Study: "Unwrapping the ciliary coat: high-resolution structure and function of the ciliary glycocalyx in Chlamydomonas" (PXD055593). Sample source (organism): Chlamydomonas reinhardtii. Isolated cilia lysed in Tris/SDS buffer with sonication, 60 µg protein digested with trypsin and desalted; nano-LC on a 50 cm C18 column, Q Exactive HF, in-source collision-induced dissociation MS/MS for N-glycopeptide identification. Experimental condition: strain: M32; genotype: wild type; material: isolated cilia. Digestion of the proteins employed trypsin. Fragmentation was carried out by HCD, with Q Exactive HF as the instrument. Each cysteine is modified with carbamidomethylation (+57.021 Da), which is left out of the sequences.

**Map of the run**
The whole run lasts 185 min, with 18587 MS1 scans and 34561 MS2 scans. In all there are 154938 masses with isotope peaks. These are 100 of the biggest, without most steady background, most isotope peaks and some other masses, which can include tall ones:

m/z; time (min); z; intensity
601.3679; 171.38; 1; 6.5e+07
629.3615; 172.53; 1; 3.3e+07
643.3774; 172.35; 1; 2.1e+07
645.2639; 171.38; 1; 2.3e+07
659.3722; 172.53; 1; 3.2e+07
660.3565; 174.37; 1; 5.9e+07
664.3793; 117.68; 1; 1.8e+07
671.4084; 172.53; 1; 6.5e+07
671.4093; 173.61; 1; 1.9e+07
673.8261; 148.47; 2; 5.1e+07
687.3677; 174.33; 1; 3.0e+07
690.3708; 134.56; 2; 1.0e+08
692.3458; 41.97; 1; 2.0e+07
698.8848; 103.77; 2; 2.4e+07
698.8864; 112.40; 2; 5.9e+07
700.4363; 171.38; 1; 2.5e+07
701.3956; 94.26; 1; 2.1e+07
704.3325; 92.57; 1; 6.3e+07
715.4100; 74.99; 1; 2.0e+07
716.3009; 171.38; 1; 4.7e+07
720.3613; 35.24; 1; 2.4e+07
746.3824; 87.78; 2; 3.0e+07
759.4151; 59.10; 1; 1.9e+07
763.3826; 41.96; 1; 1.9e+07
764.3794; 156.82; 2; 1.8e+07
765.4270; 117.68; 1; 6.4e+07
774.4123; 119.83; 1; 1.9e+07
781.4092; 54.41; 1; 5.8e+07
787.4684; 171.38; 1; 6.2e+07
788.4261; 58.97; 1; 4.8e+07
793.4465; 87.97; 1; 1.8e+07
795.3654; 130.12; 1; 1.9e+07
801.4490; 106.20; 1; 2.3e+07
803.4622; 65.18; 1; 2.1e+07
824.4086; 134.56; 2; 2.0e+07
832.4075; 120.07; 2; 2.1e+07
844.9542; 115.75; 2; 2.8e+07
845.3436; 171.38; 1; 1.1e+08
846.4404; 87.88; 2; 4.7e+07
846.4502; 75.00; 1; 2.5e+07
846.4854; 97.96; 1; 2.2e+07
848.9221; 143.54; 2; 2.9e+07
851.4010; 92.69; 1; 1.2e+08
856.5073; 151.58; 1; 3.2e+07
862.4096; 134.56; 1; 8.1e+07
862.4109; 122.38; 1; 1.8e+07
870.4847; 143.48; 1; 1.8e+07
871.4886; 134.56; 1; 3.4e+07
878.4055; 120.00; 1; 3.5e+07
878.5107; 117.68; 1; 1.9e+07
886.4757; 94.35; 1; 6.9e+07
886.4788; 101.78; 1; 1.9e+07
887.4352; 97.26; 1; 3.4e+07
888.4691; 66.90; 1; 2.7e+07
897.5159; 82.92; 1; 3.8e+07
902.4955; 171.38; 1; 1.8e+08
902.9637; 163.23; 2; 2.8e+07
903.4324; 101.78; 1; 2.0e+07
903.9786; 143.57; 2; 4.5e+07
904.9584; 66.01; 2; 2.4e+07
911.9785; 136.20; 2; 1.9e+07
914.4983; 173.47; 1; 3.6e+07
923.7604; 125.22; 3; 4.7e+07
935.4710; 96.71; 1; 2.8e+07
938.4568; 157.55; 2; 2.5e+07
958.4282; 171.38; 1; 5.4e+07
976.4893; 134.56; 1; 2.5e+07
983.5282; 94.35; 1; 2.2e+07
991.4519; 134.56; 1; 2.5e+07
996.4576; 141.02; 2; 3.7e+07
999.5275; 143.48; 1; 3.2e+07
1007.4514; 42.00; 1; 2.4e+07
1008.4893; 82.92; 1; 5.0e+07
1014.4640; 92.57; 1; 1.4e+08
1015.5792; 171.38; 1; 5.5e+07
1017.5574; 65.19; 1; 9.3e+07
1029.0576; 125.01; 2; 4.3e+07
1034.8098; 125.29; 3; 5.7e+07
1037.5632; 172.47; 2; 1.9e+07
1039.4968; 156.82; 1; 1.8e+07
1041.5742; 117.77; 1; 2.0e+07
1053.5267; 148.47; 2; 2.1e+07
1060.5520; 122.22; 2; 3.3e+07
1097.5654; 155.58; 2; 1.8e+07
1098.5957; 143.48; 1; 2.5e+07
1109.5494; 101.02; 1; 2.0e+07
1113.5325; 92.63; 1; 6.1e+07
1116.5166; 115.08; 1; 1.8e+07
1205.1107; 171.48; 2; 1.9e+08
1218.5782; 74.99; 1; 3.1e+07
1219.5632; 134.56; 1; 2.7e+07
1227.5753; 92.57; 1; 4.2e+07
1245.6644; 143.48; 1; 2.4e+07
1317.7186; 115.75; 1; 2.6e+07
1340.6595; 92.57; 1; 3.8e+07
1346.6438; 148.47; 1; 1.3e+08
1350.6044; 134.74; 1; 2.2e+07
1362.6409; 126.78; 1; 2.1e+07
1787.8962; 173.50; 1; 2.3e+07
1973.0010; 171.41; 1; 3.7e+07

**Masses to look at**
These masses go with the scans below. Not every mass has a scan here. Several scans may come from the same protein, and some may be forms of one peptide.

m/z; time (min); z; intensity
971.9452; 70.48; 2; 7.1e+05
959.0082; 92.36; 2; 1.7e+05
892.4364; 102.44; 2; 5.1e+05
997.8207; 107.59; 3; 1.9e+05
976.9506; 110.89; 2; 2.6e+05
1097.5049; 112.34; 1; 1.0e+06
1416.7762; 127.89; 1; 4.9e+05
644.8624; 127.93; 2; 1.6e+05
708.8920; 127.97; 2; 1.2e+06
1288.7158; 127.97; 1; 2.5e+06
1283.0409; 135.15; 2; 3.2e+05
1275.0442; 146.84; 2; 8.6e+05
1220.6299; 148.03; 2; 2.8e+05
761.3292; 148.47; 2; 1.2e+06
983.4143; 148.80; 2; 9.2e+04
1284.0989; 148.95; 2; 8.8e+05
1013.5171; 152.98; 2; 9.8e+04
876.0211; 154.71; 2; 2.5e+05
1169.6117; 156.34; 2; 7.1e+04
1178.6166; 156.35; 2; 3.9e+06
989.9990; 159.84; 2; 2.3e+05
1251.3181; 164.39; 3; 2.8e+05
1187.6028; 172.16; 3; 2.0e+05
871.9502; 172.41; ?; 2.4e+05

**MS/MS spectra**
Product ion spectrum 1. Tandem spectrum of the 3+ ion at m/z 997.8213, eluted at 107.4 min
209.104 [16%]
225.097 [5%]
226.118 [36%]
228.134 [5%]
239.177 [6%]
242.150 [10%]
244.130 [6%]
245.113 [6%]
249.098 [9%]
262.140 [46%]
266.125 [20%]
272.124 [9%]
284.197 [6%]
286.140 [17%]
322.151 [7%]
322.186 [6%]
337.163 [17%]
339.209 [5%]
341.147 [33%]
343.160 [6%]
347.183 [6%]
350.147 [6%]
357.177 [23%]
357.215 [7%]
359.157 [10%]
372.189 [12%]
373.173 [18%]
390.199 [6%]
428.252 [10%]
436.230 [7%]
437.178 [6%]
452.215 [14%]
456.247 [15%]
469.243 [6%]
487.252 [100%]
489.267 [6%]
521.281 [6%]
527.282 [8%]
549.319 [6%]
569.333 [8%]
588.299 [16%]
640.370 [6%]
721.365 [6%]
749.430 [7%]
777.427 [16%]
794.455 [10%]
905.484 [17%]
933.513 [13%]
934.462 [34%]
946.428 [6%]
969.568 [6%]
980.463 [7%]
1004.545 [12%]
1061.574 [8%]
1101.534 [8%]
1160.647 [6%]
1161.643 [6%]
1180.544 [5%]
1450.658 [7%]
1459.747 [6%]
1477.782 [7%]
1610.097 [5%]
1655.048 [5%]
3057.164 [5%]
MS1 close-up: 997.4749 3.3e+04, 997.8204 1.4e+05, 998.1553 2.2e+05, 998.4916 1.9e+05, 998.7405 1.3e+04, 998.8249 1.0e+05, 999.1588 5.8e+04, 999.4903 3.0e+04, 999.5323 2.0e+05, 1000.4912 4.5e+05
Shortlist:
1) ALGDVLAHQVGVTSEPDHSTM(ox)ELTPQDK - confident
What each peak is:
209.10	AH internal
225.10	HS internal
226.12	PQ internal
228.13	QV internal
242.15	b(3)
244.13	y(4)++
245.11	y(2)-NH3
262.14	y(2)
266.13	HQ internal
272.12	GDV internal
284.20	VLA internal
286.14	y(5)-NH3++
322.19	LAH internal
337.16	AHQ internal
341.15	PQD internal
350.15	PDH internal
357.18	b(4)
357.22	VGVT internal
372.19	y(3)-H2O
373.17	y(3)-NH3
390.20	y(3)
428.25	a(5)
436.23	AHQV internal
437.18	PDHS internal
456.25	b(5)
469.24	y(4)-H2O
487.25	y(4)
569.33	b(6)
588.30	y(5)
640.37	b(7)
749.43	a(8)
777.43	b(8)
905.48	b(9)
1004.55	b(10)
1061.57	b(11)
1160.65	b(12)
1161.64	b(12) isotope
1459.75	b(15)-H2O
1477.78	b(15)

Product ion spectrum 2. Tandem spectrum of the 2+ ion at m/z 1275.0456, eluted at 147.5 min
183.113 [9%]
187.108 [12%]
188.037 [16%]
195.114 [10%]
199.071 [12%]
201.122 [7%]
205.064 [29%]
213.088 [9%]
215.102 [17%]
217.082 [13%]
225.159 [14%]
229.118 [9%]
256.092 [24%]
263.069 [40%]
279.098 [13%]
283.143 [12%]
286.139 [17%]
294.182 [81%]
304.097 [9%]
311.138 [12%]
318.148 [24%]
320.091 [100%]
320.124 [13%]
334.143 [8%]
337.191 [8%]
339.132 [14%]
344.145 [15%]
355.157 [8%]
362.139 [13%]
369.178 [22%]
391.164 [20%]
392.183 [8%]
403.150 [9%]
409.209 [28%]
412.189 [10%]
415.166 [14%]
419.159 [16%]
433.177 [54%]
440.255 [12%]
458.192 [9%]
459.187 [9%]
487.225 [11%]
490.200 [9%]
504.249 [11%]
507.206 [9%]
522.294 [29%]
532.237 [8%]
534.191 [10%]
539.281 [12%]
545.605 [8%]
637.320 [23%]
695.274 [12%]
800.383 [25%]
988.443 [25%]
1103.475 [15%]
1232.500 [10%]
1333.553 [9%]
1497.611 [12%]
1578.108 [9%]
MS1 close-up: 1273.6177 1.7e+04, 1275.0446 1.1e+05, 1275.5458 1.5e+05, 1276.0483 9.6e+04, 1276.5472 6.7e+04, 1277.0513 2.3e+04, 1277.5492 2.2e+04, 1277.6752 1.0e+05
Shortlist:
1) IGM(ox)DVASSEFYTEDGMYDLDFK - confident
What each peak is:
286.14	DVA internal
294.18	y(2)
304.10	DGM internal
318.15	b(3)
320.09	GM(ox)D internal
344.15	DLD internal
362.14	M(ox)DV internal
369.18	b(4)-CH4SO
392.18	y(3)-NH3
409.21	y(3)
412.19	FYT internal
415.17	b(4)-H2O
419.16	GM(ox)DV internal
433.18	b(4)
504.25	a(5)
507.21	YDLD internal
522.29	y(4)
532.24	b(5)
539.28	b(6)-CH4SO
637.32	y(5)
800.38	y(6)
988.44	y(8)
1103.48	y(9)
1232.50	y(10)
1333.55	y(11)

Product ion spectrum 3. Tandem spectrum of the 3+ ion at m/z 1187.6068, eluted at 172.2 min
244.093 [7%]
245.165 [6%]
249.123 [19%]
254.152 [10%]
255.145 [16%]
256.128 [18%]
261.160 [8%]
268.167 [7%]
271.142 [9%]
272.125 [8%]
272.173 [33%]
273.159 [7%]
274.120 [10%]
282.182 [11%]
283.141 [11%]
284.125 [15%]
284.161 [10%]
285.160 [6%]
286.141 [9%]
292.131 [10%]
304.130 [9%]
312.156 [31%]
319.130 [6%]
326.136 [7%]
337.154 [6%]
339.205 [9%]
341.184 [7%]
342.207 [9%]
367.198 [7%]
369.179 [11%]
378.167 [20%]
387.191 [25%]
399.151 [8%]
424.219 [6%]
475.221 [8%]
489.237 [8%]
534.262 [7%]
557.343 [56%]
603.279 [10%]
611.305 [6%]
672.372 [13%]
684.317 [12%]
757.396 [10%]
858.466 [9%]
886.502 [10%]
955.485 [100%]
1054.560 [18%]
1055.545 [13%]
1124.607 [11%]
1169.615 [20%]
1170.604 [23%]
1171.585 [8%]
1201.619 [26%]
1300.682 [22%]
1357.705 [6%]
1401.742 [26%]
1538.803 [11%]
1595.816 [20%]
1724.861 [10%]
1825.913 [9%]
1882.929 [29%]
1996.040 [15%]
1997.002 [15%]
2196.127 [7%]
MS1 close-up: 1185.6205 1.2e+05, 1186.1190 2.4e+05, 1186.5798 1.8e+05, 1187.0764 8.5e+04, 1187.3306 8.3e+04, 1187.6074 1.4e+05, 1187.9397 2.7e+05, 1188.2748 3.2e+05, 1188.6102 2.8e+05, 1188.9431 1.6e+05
Shortlist:
1) DTLGFSFLNGVDVSLLGTEGHTVFVPGEDTALPR - confident
What each peak is:
254.15	VPG internal
255.15	y(2)-NH3
261.16	FL internal
271.14	NGV internal
272.13	GVD internal
272.17	y(2)
274.12	GFS-H2O internal
282.18	ALP internal
284.13	PGE internal
292.13	GFS internal
312.16	b(3)-H2O
369.18	b(4)-H2O
387.19	b(4)
399.15	PGED internal
534.26	b(5)
557.34	y(5)
603.28	b(6)-H2O
672.37	y(6)
955.49	y(9)
1054.56	y(10)
1171.59	b(23)-H2O++
1201.62	y(11)
1300.68	y(12)
1401.74	y(13)
1538.80	y(14)
1595.82	y(15)
1724.86	y(16)
1825.91	y(17)
1882.93	y(18)
1996.04	y(19)
2196.13	y(21)

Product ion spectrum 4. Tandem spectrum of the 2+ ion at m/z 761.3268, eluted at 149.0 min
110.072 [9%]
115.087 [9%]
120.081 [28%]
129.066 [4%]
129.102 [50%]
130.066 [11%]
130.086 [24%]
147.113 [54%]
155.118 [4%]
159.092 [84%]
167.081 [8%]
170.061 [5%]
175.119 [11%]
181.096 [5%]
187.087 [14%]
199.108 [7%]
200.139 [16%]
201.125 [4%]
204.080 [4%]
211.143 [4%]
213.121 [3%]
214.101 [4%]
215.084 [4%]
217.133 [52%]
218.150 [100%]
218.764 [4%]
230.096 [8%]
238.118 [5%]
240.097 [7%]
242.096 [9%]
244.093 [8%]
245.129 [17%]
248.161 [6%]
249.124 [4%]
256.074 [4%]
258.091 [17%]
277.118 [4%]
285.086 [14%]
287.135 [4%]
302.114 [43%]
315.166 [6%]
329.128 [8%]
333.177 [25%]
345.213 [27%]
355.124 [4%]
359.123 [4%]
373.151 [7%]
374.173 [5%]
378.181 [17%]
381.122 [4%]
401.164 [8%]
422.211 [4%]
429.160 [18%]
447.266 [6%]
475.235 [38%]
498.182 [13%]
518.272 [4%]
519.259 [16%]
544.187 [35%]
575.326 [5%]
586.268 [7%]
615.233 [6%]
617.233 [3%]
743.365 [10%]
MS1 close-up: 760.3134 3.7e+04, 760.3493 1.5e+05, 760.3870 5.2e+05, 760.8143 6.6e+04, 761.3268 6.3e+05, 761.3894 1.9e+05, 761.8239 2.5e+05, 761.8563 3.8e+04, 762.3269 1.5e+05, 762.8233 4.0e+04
Shortlist:
1) PFEQDDWEPCAK - confident
What each peak is:
120.08	F immonium
129.10	y(1)-H2O
130.09	y(1)-NH3
147.11	y(1)
159.09	W immonium
200.14	y(2)-H2O
201.13	y(2)-NH3
217.13	a(2)
218.15	y(2)
230.10	PC-CO internal
244.09	QD internal
245.13	b(2)
249.12	FE-CO internal
258.09	PC internal
277.12	FE internal
302.11	DW internal
329.13	PCA internal
359.12	QDD internal
374.17	b(3)
378.18	y(3)
475.24	y(4)
586.27	y(5)-H2O

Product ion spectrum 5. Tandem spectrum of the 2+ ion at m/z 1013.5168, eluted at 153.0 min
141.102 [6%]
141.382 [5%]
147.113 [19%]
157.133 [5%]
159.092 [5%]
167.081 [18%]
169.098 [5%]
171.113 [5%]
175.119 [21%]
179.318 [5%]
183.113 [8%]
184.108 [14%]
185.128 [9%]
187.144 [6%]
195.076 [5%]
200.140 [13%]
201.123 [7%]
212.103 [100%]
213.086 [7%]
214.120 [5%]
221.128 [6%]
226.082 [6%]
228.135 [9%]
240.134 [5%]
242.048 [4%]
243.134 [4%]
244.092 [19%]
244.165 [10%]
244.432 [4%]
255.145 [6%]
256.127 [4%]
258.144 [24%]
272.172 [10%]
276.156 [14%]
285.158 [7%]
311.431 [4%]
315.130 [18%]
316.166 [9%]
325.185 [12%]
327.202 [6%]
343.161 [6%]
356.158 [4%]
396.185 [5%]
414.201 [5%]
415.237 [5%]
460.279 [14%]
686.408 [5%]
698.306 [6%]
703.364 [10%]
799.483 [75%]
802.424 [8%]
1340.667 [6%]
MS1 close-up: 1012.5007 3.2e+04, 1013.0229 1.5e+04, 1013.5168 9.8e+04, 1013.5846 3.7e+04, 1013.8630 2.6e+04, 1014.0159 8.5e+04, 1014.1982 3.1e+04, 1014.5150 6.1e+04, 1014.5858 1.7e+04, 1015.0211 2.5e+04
Shortlist:
1) PNIGSNDEGLNLVNEAIEK - fairly confident
What each peak is:
147.11	y(1)
184.11	a(2)
195.08	b(2)-NH3
212.10	b(2)
258.14	y(2)-H2O
276.16	y(2)
285.16	NIG internal
315.13	NEA internal
325.19	b(3)
327.20	NLV internal
343.16	VNE internal
414.20	EGLN internal
460.28	y(4)
698.31	b(7)
703.36	y(6)
802.42	y(7)

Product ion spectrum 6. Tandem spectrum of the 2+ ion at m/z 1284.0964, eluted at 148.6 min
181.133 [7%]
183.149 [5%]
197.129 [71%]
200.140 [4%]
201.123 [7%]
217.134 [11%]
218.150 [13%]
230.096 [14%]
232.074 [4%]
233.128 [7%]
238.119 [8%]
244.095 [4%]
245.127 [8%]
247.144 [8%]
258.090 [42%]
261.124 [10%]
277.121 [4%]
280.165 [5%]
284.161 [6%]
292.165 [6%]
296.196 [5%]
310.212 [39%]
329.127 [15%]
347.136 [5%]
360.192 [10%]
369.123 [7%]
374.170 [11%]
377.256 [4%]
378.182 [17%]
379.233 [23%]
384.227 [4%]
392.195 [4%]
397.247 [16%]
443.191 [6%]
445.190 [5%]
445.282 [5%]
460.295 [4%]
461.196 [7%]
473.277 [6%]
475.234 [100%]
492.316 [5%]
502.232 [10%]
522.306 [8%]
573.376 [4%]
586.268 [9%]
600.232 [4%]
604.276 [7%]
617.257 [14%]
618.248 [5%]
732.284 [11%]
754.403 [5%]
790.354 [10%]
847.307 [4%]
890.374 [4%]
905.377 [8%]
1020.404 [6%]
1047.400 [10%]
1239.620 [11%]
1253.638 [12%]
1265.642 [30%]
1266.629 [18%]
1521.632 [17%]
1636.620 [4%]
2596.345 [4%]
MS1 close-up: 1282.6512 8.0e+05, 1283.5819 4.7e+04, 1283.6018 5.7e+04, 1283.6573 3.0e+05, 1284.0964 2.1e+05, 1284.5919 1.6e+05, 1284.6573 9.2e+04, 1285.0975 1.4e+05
Shortlist:
1) KYPVISIEDPFEQDDWEPCAK as its M+1 isotope - fairly confident
What each peak is:
200.14	y(2)-H2O
201.12	y(2)-NH3
218.15	y(2)
292.17	b(2)
310.21	PVI internal
329.13	PCA internal
360.19	YPV internal
374.17	PFE internal
378.18	y(3)
397.25	PVIS internal
445.19	SIED internal
473.28	YPVI internal
475.23	y(4)
502.23	PFEQ internal
586.27	y(5)-H2O
604.28	y(5)
617.26	PFEQD internal
732.28	PFEQDD internal
790.35	y(6)
905.38	y(7)
1020.40	y(8)
1521.63	y(12)

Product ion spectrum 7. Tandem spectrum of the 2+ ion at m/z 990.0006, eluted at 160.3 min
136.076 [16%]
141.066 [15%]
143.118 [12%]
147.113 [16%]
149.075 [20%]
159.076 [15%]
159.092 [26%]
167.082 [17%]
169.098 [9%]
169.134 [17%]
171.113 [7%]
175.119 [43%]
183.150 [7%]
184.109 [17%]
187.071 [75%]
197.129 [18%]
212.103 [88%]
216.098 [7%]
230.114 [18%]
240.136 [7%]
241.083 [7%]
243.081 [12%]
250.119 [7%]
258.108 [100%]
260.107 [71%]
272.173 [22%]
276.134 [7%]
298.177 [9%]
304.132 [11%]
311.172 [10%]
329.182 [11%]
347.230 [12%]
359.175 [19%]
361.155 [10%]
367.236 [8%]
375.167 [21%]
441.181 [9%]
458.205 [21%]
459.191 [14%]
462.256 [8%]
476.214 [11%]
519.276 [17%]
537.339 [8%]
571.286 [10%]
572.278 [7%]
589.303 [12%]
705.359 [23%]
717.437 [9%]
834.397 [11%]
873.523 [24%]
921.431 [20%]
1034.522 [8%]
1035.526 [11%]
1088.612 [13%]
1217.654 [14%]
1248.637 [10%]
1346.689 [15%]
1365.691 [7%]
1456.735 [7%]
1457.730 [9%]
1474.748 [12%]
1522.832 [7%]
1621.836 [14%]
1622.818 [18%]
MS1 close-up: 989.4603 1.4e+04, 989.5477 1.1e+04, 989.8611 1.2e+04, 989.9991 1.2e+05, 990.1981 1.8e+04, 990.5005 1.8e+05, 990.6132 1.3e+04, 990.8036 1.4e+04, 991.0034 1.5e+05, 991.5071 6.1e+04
Shortlist:
1) ADAVPNYTLISEWGDSLK - confident
What each peak is:
136.08	Y immonium
147.11	y(1)
159.08	a(2)
159.09	W immonium
187.07	b(2)
230.11	a(3)
258.11	b(3)
311.17	VPN internal
347.23	y(3)
375.17	PNY internal
462.26	y(4)
476.21	PNYT internal
519.28	y(5)
705.36	y(6)
834.40	y(7)
921.43	y(8)
1034.52	y(9)
1248.64	y(11)
1622.82	y(14)

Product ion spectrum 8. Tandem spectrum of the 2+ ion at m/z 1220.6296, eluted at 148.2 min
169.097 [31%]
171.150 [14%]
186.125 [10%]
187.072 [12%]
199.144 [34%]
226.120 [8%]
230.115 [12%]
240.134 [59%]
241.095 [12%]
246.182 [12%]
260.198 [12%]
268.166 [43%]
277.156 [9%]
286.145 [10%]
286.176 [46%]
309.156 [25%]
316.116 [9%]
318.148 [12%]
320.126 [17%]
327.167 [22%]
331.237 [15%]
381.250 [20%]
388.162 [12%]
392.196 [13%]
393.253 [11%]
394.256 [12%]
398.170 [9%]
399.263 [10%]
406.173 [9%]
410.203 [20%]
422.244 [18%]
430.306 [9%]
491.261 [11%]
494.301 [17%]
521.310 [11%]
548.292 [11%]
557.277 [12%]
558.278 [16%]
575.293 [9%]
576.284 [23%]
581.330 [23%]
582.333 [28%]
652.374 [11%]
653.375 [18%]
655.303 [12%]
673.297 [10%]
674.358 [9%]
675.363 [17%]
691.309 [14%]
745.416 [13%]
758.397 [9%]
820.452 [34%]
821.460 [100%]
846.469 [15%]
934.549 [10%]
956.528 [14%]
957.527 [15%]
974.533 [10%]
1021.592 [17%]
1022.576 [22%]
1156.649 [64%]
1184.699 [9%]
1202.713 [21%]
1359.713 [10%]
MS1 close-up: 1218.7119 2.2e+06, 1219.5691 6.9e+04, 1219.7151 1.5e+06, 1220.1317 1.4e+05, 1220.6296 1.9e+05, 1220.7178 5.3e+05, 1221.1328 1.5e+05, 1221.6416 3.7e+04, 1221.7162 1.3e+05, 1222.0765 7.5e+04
Shortlist:
1) IGGGSFGDIYLGTNIQTGEEVAIK as its M+1 isotope - fairly confident
What each peak is:
260.20	y(2)
331.24	y(3)
430.31	y(4)
558.28	b(7)-H2O
576.28	b(7)
673.30	b(8)-H2O
691.31	b(8)
745.42	y(7)
846.47	y(8)
974.53	y(9)
1359.71	y(13)

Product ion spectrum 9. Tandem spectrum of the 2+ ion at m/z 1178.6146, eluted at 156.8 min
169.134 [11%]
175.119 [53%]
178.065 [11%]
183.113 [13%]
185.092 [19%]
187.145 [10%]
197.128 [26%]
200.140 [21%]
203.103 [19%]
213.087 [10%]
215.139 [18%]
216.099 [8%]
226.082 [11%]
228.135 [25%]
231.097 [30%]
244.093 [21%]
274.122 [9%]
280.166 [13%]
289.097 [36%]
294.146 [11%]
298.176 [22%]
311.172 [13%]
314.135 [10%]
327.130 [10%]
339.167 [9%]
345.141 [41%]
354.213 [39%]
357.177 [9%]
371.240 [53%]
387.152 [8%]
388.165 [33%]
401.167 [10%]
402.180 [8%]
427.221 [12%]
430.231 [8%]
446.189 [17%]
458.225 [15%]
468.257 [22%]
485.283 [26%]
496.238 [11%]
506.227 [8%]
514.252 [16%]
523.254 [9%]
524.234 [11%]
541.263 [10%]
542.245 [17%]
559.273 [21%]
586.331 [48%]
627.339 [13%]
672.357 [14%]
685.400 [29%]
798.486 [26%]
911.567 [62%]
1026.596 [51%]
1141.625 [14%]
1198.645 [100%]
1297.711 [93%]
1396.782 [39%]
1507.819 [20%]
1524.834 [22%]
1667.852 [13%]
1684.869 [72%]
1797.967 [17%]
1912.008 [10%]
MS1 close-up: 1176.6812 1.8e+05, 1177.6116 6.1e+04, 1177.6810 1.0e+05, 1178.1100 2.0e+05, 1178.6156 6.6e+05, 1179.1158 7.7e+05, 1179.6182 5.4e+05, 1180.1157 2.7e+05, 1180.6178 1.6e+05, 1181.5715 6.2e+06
Shortlist:
1) LTTENICQVVGDDILVTNPVR - confident
What each peak is:
175.12	y(1)
185.09	TT-H2O internal
187.15	a(2)
197.13	b(2)-H2O
200.14	NI-CO internal
203.10	TT internal
213.09	TE-H2O internal
215.14	b(2)
216.10	TN internal
226.08	EN-H2O internal
228.14	NI internal
231.10	TE internal
244.09	EN internal
274.12	IC internal
289.10	CQ internal
298.18	b(3)-H2O
311.17	NPV internal
327.13	TEN-H2O internal
339.17	ENI-H2O internal
345.14	TEN internal
354.21	y(3)-NH3
357.18	ENI internal
371.24	y(3)
387.15	VGDD internal
388.17	NIC internal
401.17	GDDI internal
402.18	ICQ internal
427.22	b(4)-H2O
446.19	TTEN internal
458.23	TENI internal
468.26	y(4)-NH3
485.28	y(4)
541.26	b(5)-H2O
542.25	b(5)-NH3
559.27	b(5)
586.33	y(5)
672.36	b(6)
685.40	y(6)
798.49	y(7)
911.57	y(8)
1026.60	y(9)
1141.63	y(10)
1198.65	y(11)
1297.71	y(12)
1396.78	y(13)
1507.82	y(14)-NH3
1524.83	y(14)
1667.85	y(15)-NH3
1684.87	y(15)
1797.97	y(16)
1912.01	y(17)

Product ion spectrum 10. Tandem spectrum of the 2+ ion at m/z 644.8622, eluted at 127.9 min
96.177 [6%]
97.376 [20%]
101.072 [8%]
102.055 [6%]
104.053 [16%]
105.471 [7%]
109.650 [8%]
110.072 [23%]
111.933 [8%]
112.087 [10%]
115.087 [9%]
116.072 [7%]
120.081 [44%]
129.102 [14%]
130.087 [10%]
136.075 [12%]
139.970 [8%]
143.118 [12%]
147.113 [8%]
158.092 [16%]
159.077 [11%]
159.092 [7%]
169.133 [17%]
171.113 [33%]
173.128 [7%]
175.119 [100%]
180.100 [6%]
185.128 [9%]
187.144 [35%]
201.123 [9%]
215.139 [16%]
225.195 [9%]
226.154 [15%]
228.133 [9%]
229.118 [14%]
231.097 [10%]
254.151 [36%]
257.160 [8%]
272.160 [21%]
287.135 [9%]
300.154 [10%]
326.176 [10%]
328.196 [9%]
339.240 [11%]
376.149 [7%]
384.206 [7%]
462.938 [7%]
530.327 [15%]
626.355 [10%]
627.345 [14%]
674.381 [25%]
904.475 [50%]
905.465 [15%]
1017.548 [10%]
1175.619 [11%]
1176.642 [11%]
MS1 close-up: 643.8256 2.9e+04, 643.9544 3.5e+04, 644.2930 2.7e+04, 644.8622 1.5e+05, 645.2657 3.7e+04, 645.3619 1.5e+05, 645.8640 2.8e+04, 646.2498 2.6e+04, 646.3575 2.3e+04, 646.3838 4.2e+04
Shortlist:
1) IGTITESIEAVR - confident
What each peak is:
102.06	E immonium
112.09	R-NH3 immonium
143.12	a(2)
158.09	y(1)-NH3
171.11	b(2)
175.12	y(1)
254.15	b(3)-H2O
257.16	y(2)-NH3
272.16	b(3)
300.15	EAV internal
328.20	y(3)-NH3
674.38	y(6)
904.48	y(8)
1017.55	y(9)
1175.62	y(11)

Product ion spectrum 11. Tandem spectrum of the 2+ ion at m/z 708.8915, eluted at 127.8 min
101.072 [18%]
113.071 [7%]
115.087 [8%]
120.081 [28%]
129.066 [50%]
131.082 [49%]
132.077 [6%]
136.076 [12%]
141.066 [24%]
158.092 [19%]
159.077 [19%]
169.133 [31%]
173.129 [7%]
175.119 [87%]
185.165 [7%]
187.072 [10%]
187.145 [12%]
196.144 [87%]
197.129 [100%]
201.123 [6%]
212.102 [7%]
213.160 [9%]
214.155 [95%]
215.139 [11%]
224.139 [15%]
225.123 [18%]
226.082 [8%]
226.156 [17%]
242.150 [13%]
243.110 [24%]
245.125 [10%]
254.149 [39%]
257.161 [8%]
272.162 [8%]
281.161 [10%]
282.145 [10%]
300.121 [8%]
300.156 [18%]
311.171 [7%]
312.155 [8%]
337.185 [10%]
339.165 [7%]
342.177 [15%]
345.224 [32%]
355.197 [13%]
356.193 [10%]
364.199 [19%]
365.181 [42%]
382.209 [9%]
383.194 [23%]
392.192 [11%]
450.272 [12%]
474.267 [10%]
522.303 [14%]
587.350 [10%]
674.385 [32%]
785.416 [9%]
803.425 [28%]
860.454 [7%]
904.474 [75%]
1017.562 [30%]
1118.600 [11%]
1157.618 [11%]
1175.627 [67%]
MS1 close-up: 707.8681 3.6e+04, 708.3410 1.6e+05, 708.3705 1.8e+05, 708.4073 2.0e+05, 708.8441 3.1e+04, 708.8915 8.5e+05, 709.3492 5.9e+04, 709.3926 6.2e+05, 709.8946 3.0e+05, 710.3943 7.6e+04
Against scan 10, this peptide measures about 128.06 Da heavier. Shared peaks include that scan's y(1), y(6), y(8), y(9) and y(11).
Shortlist:
1) QIGTITESIEAVR - confident
What each peak is:
101.07	a(1)
131.08	GT-CO internal
141.07	GT-H2O internal
158.09	y(1)-NH3
159.08	GT internal
173.13	SI-CO internal
175.12	y(1)
187.15	TI-CO internal
197.13	TI-H2O internal
201.12	SI internal
214.16	a(2)
215.14	TI internal
224.14	b(2)-H2O
225.12	b(2)-NH3
242.15	b(2)
254.15	IGT-H2O internal
257.16	y(2)-NH3
272.16	IGT internal
281.16	b(3)-H2O
282.15	b(3)-NH3
300.16	EAV internal
345.22	y(3)
382.21	b(4)-H2O
383.19	b(4)-NH3
474.27	y(4)
587.35	y(5)
674.39	y(6)
785.42	y(7)-H2O
803.43	y(7)
904.47	y(8)
1017.56	y(9)
1118.60	y(10)
1157.62	y(11)-H2O
1175.63	y(11)

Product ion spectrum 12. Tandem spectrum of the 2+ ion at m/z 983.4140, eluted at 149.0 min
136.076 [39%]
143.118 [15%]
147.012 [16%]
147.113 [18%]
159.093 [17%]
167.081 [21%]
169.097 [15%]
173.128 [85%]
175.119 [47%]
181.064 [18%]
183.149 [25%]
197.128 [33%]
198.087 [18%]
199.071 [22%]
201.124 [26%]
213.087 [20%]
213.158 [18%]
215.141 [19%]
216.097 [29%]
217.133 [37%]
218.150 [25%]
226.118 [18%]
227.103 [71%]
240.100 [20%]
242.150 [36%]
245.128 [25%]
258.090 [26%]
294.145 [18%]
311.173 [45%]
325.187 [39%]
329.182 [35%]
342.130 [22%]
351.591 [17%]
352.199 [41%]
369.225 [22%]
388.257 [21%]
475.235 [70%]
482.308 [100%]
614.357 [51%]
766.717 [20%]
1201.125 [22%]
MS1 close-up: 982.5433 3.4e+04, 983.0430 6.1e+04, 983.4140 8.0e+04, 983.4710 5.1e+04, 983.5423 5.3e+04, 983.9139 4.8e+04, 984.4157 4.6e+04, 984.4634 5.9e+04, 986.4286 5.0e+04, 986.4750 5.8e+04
Against scan 4, the neutral mass is about 444.17 Da heavier. Shared peaks include that scan's y(1), y(2) and y(4).
Shortlist:
1) SIEDPFEQDDWEPCAK - tentative
What each peak is:
147.11	y(1)
159.09	W immonium
173.13	a(2)
201.12	b(2)
218.15	y(2)
475.24	y(4)

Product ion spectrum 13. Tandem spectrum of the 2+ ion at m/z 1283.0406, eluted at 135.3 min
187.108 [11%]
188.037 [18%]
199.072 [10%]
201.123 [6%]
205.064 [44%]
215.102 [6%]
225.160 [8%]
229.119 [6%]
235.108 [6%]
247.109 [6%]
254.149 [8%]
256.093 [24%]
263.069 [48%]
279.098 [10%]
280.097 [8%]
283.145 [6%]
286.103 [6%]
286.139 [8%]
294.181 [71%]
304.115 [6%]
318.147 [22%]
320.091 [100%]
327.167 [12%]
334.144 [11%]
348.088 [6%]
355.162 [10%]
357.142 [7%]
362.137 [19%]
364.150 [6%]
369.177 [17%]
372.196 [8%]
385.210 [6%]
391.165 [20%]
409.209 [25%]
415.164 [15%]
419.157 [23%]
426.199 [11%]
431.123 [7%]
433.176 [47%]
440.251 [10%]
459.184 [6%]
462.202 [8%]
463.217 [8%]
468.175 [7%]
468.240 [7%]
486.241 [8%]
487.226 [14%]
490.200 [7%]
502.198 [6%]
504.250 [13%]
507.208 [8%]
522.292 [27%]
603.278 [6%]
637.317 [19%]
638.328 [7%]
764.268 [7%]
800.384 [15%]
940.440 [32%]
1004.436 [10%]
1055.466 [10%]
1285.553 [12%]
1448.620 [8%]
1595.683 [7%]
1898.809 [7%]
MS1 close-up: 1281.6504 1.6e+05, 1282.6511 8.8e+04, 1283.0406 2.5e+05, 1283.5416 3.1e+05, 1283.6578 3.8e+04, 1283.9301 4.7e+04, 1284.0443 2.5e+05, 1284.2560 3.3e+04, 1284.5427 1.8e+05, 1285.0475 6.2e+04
Against scan 2, this peptide measures about 15.99 Da heavier. Recurring here: that scan's b(3), b(4), y(2), y(3), y(4), y(5) and y(6). Moved by the same mass: that scan's y(8) to 1004.44.
Shortlist:
1) IGM(ox)DVASSEFYTEDGM(ox)YDLDFK - fairly confident
What each peak is:
254.15	b(3)-CH4SO
286.10	SSE-H2O internal
286.14	DVA internal
294.18	y(2)
304.12	SSE internal
318.15	b(3)
320.09	GM(ox)D internal
362.14	M(ox)DV internal
364.15	SEF internal
369.18	b(4)-CH4SO
409.21	y(3)
415.16	b(4)-H2O
419.16	GM(ox)DV internal
433.18	b(4)
507.21	YDLD internal
522.29	y(4)
603.28	b(6)
637.32	y(5)
800.38	y(6)
940.44	y(8)-CH4SO
1004.44	y(8)
1055.47	y(9)-CH4SO
1285.55	y(11)-CH4SO
1448.62	y(12)-CH4SO
1595.68	y(13)-CH4SO

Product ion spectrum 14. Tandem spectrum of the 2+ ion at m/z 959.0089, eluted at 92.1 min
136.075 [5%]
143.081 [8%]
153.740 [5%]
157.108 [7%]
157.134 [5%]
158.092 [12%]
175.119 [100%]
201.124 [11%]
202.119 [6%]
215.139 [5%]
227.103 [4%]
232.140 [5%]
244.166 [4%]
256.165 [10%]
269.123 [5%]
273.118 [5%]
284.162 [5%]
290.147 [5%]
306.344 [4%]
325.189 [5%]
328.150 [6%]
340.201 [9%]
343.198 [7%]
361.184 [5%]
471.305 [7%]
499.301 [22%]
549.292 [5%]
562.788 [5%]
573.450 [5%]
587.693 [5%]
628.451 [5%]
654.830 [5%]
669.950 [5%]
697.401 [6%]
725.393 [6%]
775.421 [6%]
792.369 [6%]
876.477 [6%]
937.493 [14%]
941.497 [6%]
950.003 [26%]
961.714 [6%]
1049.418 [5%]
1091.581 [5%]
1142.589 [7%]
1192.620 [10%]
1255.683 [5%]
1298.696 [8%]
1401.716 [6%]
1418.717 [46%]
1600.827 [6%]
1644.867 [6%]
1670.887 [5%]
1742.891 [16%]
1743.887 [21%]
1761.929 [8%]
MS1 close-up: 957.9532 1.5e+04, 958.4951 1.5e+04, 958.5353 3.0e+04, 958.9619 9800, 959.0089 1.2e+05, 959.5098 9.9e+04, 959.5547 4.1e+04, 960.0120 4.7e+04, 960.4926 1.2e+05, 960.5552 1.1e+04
Shortlist:
1) AALSRPETQSTLASLTDR - confident
What each peak is:
143.08	b(2)
157.11	y(1)-H2O
158.09	y(1)-NH3
175.12	y(1)
201.12	LS internal
215.14	TL internal
227.10	PE internal
256.17	b(3)
273.12	y(2)-NH3
290.15	y(2)
325.19	b(4)-H2O
328.15	PET internal
343.20	b(4)
471.31	a(5)
499.30	b(5)
562.79	b(11)-H2O++
697.40	a(7)
725.39	b(7)
775.42	y(7)
876.48	y(8)
950.00	parent-H2O++
1091.58	y(10)
1142.59	b(11)
1192.62	y(11)
1418.72	y(13)
1742.89	b(17)
1743.89	b(17) isotope

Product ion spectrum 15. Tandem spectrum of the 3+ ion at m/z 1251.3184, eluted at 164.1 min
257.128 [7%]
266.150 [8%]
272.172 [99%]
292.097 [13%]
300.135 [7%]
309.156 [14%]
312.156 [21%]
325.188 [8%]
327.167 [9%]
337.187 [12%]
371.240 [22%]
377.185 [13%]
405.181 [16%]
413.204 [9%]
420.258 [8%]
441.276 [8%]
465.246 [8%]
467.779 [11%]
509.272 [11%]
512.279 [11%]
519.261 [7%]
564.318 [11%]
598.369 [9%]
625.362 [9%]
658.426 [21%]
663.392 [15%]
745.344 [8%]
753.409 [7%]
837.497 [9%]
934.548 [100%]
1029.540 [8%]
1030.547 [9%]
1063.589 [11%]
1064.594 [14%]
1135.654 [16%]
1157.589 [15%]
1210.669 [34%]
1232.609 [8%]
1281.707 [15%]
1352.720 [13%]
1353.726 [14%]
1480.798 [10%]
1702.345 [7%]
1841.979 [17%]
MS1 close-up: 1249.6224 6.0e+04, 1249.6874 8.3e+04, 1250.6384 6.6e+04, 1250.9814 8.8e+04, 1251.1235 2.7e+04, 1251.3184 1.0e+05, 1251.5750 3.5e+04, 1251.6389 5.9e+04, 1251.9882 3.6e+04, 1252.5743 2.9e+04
Shortlist:
1) SM(ox)GLPVDTVLQPQTVTAAAASSQGAAAFEPPAAGAVVPR as its M+2 isotope - fairly confident
What each peak is:
266.15	PPA internal
272.17	y(2)
292.10	b(3)
309.16	PQT-H2O internal
312.16	PVD internal
327.17	PQT internal
337.19	PPAA internal
371.24	y(3)
377.19	a(4)
405.18	b(4)
413.20	PVDT internal
465.25	PPAAGA internal
467.78	y(10)++
598.37	y(6)
625.36	PVDTVL internal
837.50	y(9)
934.55	y(10)
1029.54	b(10)
1030.55	b(10) isotope
1063.59	y(11)
1064.59	y(11) isotope
1157.59	b(11)
1210.67	y(12)
1281.71	y(13)
1480.80	y(16)

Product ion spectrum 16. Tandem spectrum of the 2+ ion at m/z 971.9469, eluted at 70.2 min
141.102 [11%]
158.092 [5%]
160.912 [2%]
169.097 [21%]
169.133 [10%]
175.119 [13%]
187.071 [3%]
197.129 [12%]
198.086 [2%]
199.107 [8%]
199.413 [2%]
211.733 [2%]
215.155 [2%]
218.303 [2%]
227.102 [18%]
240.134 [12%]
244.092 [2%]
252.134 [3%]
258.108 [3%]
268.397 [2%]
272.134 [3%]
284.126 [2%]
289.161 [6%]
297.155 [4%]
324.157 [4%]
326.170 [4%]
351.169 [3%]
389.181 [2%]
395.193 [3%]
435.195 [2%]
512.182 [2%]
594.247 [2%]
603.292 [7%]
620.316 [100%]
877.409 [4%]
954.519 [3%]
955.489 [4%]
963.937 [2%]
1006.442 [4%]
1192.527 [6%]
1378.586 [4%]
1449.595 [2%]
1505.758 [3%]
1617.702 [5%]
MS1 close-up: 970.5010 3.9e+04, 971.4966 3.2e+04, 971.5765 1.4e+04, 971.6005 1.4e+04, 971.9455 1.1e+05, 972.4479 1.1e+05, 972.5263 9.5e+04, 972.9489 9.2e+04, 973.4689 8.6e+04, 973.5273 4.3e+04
Shortlist:
1) VPEPAAGEGEEAADPAYGGR - confident
What each peak is:
141.10	PA-CO internal
158.09	y(1)-NH3
169.10	PA internal
169.13	a(2)
175.12	y(1)
187.07	GE internal
197.13	b(2)
199.11	PE-CO internal
227.10	PE internal
240.13	PAA internal
244.09	GEG internal
258.11	AGE internal
272.13	y(3)-NH3
284.13	ADP internal
289.16	y(3)
297.16	PAAG internal
324.16	PEP internal
326.17	b(3)
389.18	PAYG internal
395.19	PEPA internal
435.20	y(4)-NH3
603.29	y(6)-NH3
620.32	y(6)
877.41	y(9)
1006.44	y(10)
1192.53	y(12)
1378.59	y(14)
1449.60	y(15)
1617.70	y(17)

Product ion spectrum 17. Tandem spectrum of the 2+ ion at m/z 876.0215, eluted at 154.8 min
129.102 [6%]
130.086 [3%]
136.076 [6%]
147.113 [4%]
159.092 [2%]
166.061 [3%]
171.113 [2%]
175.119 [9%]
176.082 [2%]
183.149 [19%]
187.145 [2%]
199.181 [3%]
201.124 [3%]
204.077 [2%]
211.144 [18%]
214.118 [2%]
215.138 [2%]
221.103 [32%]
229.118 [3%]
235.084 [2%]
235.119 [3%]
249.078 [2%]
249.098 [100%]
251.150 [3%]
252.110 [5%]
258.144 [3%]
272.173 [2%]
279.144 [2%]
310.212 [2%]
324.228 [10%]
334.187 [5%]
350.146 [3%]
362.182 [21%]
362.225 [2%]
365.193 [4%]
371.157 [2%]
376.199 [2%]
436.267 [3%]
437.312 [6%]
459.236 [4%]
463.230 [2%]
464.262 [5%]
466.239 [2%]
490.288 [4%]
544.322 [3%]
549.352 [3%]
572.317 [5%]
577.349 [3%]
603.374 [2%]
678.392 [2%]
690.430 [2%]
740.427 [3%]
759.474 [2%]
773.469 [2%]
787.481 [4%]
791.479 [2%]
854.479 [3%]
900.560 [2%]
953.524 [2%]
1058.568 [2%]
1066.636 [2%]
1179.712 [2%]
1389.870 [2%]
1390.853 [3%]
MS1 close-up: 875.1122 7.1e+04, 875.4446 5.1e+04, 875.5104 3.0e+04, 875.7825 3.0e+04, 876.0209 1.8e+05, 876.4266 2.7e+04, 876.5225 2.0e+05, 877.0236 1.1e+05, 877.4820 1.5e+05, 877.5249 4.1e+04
Shortlist:
1) (pyro)-QHLPIILVNHLTLEK - confident
What each peak is:
129.10	y(1)-H2O
130.09	y(1)-NH3
147.11	y(1)
183.15	LP-CO internal
187.15	LT-CO internal
211.14	LP internal
214.12	VN internal
215.14	LT internal
221.10	a(2)
249.10	b(2)
251.15	HL internal
252.11	NH internal
258.14	y(2)-H2O
324.23	LPI internal
334.19	a(3)
362.18	b(3)
365.19	NHL internal
437.31	LPII internal
459.24	b(4)
464.26	LVNH internal
466.24	NHLT internal
490.29	y(4)
544.32	a(5)
572.32	b(5)
603.37	y(5)
740.43	y(6)
854.48	y(7)
953.52	y(8)
1066.64	y(9)
1179.71	y(10)
1389.87	y(12)

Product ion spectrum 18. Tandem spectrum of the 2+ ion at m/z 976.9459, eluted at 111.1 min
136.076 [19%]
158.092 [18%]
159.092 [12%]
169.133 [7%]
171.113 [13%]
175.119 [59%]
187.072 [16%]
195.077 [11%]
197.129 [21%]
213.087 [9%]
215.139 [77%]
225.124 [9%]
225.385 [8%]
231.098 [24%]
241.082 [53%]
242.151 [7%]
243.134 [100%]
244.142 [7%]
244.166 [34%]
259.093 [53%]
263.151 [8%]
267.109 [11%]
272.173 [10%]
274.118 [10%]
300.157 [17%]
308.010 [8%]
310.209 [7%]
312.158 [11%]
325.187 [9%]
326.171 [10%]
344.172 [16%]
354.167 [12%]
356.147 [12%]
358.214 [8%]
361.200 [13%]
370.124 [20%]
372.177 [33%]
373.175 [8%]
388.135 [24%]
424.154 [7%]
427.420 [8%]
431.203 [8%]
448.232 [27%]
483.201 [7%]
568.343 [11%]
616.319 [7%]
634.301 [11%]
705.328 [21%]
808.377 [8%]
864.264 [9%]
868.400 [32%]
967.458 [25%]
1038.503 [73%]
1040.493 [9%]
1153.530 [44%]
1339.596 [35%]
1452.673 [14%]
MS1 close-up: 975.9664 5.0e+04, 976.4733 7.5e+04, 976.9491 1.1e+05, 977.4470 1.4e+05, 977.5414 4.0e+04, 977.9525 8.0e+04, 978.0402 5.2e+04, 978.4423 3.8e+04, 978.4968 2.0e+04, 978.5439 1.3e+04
Shortlist:
1) IEEELGEN(deam)AVYAGESWR - confident
What each peak is:
136.08	Y immonium
158.09	y(1)-NH3
159.09	W immonium
171.11	LG internal
175.12	y(1)
187.07	GE internal
215.14	a(2)
225.12	b(2)-H2O
231.10	EE-CO internal
241.08	EE-H2O internal
243.13	b(2)
259.09	EE internal
274.12	SW internal
300.16	ELG internal
344.17	y(2)-NH3
354.17	b(3)-H2O
361.20	y(2)
370.12	EEE-H2O internal
372.18	b(3)
388.14	EEE internal
431.20	y(3)-NH3
448.23	y(3)
634.30	y(5)
705.33	y(6)
868.40	y(7)
967.46	y(8)
1038.50	y(9)
1153.53	y(10)
1339.60	y(12)
1452.67	y(13)

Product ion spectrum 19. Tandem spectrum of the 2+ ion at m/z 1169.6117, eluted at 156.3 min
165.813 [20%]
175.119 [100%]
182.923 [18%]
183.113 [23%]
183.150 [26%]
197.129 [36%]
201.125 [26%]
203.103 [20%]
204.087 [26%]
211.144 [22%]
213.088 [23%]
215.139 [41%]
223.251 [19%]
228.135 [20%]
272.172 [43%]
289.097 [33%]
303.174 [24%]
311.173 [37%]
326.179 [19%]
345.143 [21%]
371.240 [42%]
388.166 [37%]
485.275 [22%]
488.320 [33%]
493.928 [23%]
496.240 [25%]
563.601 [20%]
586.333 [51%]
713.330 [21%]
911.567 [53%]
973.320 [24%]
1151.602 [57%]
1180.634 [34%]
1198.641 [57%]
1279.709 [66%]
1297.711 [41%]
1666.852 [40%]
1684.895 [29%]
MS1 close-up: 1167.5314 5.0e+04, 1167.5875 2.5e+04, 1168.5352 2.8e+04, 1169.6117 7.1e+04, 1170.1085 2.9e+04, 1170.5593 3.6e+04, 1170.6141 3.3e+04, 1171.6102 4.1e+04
Shortlist: no peptide assigned

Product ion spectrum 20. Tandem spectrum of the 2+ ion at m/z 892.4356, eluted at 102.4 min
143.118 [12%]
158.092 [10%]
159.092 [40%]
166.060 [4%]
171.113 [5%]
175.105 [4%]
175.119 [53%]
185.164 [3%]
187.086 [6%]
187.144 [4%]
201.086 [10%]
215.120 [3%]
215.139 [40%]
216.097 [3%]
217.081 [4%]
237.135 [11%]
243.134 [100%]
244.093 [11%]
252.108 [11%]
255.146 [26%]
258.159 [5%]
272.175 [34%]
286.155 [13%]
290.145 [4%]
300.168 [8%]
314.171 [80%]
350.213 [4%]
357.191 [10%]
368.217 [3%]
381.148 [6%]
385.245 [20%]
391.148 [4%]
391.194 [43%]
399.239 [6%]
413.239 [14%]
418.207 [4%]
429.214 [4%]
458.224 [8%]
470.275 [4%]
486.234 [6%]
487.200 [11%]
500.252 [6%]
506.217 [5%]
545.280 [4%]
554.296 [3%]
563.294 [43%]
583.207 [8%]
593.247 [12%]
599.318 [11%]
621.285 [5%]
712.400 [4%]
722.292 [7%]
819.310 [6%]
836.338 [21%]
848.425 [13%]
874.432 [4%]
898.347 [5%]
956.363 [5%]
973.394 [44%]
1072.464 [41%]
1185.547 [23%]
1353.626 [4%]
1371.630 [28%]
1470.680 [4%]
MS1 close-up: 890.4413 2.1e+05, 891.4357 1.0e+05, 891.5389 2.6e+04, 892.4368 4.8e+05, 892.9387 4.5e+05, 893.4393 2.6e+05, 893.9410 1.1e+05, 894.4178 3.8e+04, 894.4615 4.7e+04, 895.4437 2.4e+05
Shortlist:
1) LEAVWIVHNESDTDR - confident
What each peak is:
143.12	AV-CO internal
158.09	y(1)-NH3
159.09	W immonium
171.11	AV internal
175.12	y(1)
201.09	EA internal
215.14	a(2)
216.10	NE-CO internal
217.08	ES internal
237.14	VH internal
243.13	b(2)
244.09	NE internal
252.11	HN internal
258.16	VW-CO internal
272.18	WI-CO internal
286.16	VW internal
290.15	y(2)
300.17	WI internal
314.17	b(3)
357.19	AVW internal
381.15	HNE internal
385.25	a(4)
391.19	y(3)
399.24	VWI internal
413.24	b(4)
470.28	AVWI internal
486.23	EAVW internal
487.20	y(8)++
506.22	y(4)
593.25	y(5)
599.32	b(5)
712.40	b(6)
722.29	y(6)
819.31	y(7)-NH3
836.34	y(7)
956.36	y(8)-NH3
973.39	y(8)
1072.46	y(9)
1185.55	y(10)
1353.63	y(11)-H2O
1371.63	y(11)
1470.68	y(12)

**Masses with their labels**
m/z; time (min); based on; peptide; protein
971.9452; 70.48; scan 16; VPEPAAGEGEEAADPAYGGR; non-specific serine/threonine protein kinase (A8IYG8)
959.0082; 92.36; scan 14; AALSRPETQSTLASLTDR; Flagellar associated protein (A0A2K3CT22)
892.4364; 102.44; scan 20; LEAVWIVHNESDTDR; Uncharacterized protein (A8HPD5)
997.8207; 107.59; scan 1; ALGDVLAHQVGVTSEPDHSTM(ox)ELTPQDK; PPM-type phosphatase domain-containing protein (A8HQG8)
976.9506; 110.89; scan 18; IEEELGEN(deam)AVYAGESWR; phosphopyruvate hydratase (A8JH98)
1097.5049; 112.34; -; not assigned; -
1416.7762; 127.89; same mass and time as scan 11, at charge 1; QIGTITESIEAVR; phosphopyruvate hydratase (A8JH98)
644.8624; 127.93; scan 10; IGTITESIEAVR; phosphopyruvate hydratase (A8JH98)
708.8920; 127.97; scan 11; QIGTITESIEAVR; phosphopyruvate hydratase (A8JH98)
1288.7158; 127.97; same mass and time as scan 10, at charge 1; IGTITESIEAVR; phosphopyruvate hydratase (A8JH98)
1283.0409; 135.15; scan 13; IGM(ox)DVASSEFYTEDGM(ox)YDLDFK; phosphopyruvate hydratase (A8JH98)
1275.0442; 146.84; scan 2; IGM(ox)DVASSEFYTEDGMYDLDFK; phosphopyruvate hydratase (A8JH98)
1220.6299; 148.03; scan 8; IGGGSFGDIYLGTNIQTGEEVAIK as its M+1 isotope; non-specific serine/threonine protein kinase (A8IYG8)
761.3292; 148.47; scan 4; PFEQDDWEPCAK; phosphopyruvate hydratase (A8JH98)
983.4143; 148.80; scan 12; SIEDPFEQDDWEPCAK (uncertain); phosphopyruvate hydratase (A8JH98), if the peptide is right
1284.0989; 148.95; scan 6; KYPVISIEDPFEQDDWEPCAK as its M+1 isotope; phosphopyruvate hydratase (A8JH98)
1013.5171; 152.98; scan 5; PNIGSNDEGLNLVNEAIEK; phosphopyruvate hydratase (A8JH98)
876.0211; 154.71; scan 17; (pyro)-QHLPIILVNHLTLEK; PPM-type phosphatase domain-containing protein (A8HQG8)
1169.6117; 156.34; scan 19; not assigned; -
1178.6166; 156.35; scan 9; LTTENICQVVGDDILVTNPVR; phosphopyruvate hydratase (A8JH98)
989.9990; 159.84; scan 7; ADAVPNYTLISEWGDSLK; Flagellar associated protein (A0A2K3CT22)
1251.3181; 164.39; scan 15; SM(ox)GLPVDTVLQPQTVTAAAASSQGAAAFEPPAAGAVVPR as its M+2 isotope; Uncharacterized protein (A8HPD5)
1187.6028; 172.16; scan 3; DTLGFSFLNGVDVSLLGTEGHTVFVPGEDTALPR; Uncharacterized protein (A8HPD5)
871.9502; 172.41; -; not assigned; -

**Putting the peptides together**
- Scans 1 and 17: 2 peptides of PPM-type phosphatase domain-containing protein (CHLRE_01g030200v5, A8HQG8). These scans cover residues 200-214 and 333-360 of its 424 residues.
- Scans 2, 4, 5, 6, 9, 10, 11, 13 and 18: 8 peptides of phosphopyruvate hydratase (CHLRE_12g513200v5, A8JH98). These scans cover residues 257-275, 284-305, 330-371, 390-402 and 457-473 of its 477 residues. Scan 12 may belong here too.
- Scans 3, 15 and 20: 3 peptides of Uncharacterized protein (CHLRE_01g012800v5, A8HPD5). These scans cover residues 87-101, 186-219 and 312-350 of its 447 residues.
- Scans 7 and 14: 2 peptides of Flagellar associated protein (CHLRE_16g654150v5, A0A2K3CT22). These scans cover residues 101-118 and 265-282 of its 699 residues.
- Scans 8 and 16: 2 peptides of non-specific serine/threonine protein kinase (CHLRE_12g549750v5, A8IYG8). These scans cover residues 17-40 and 311-330 of its 333 residues.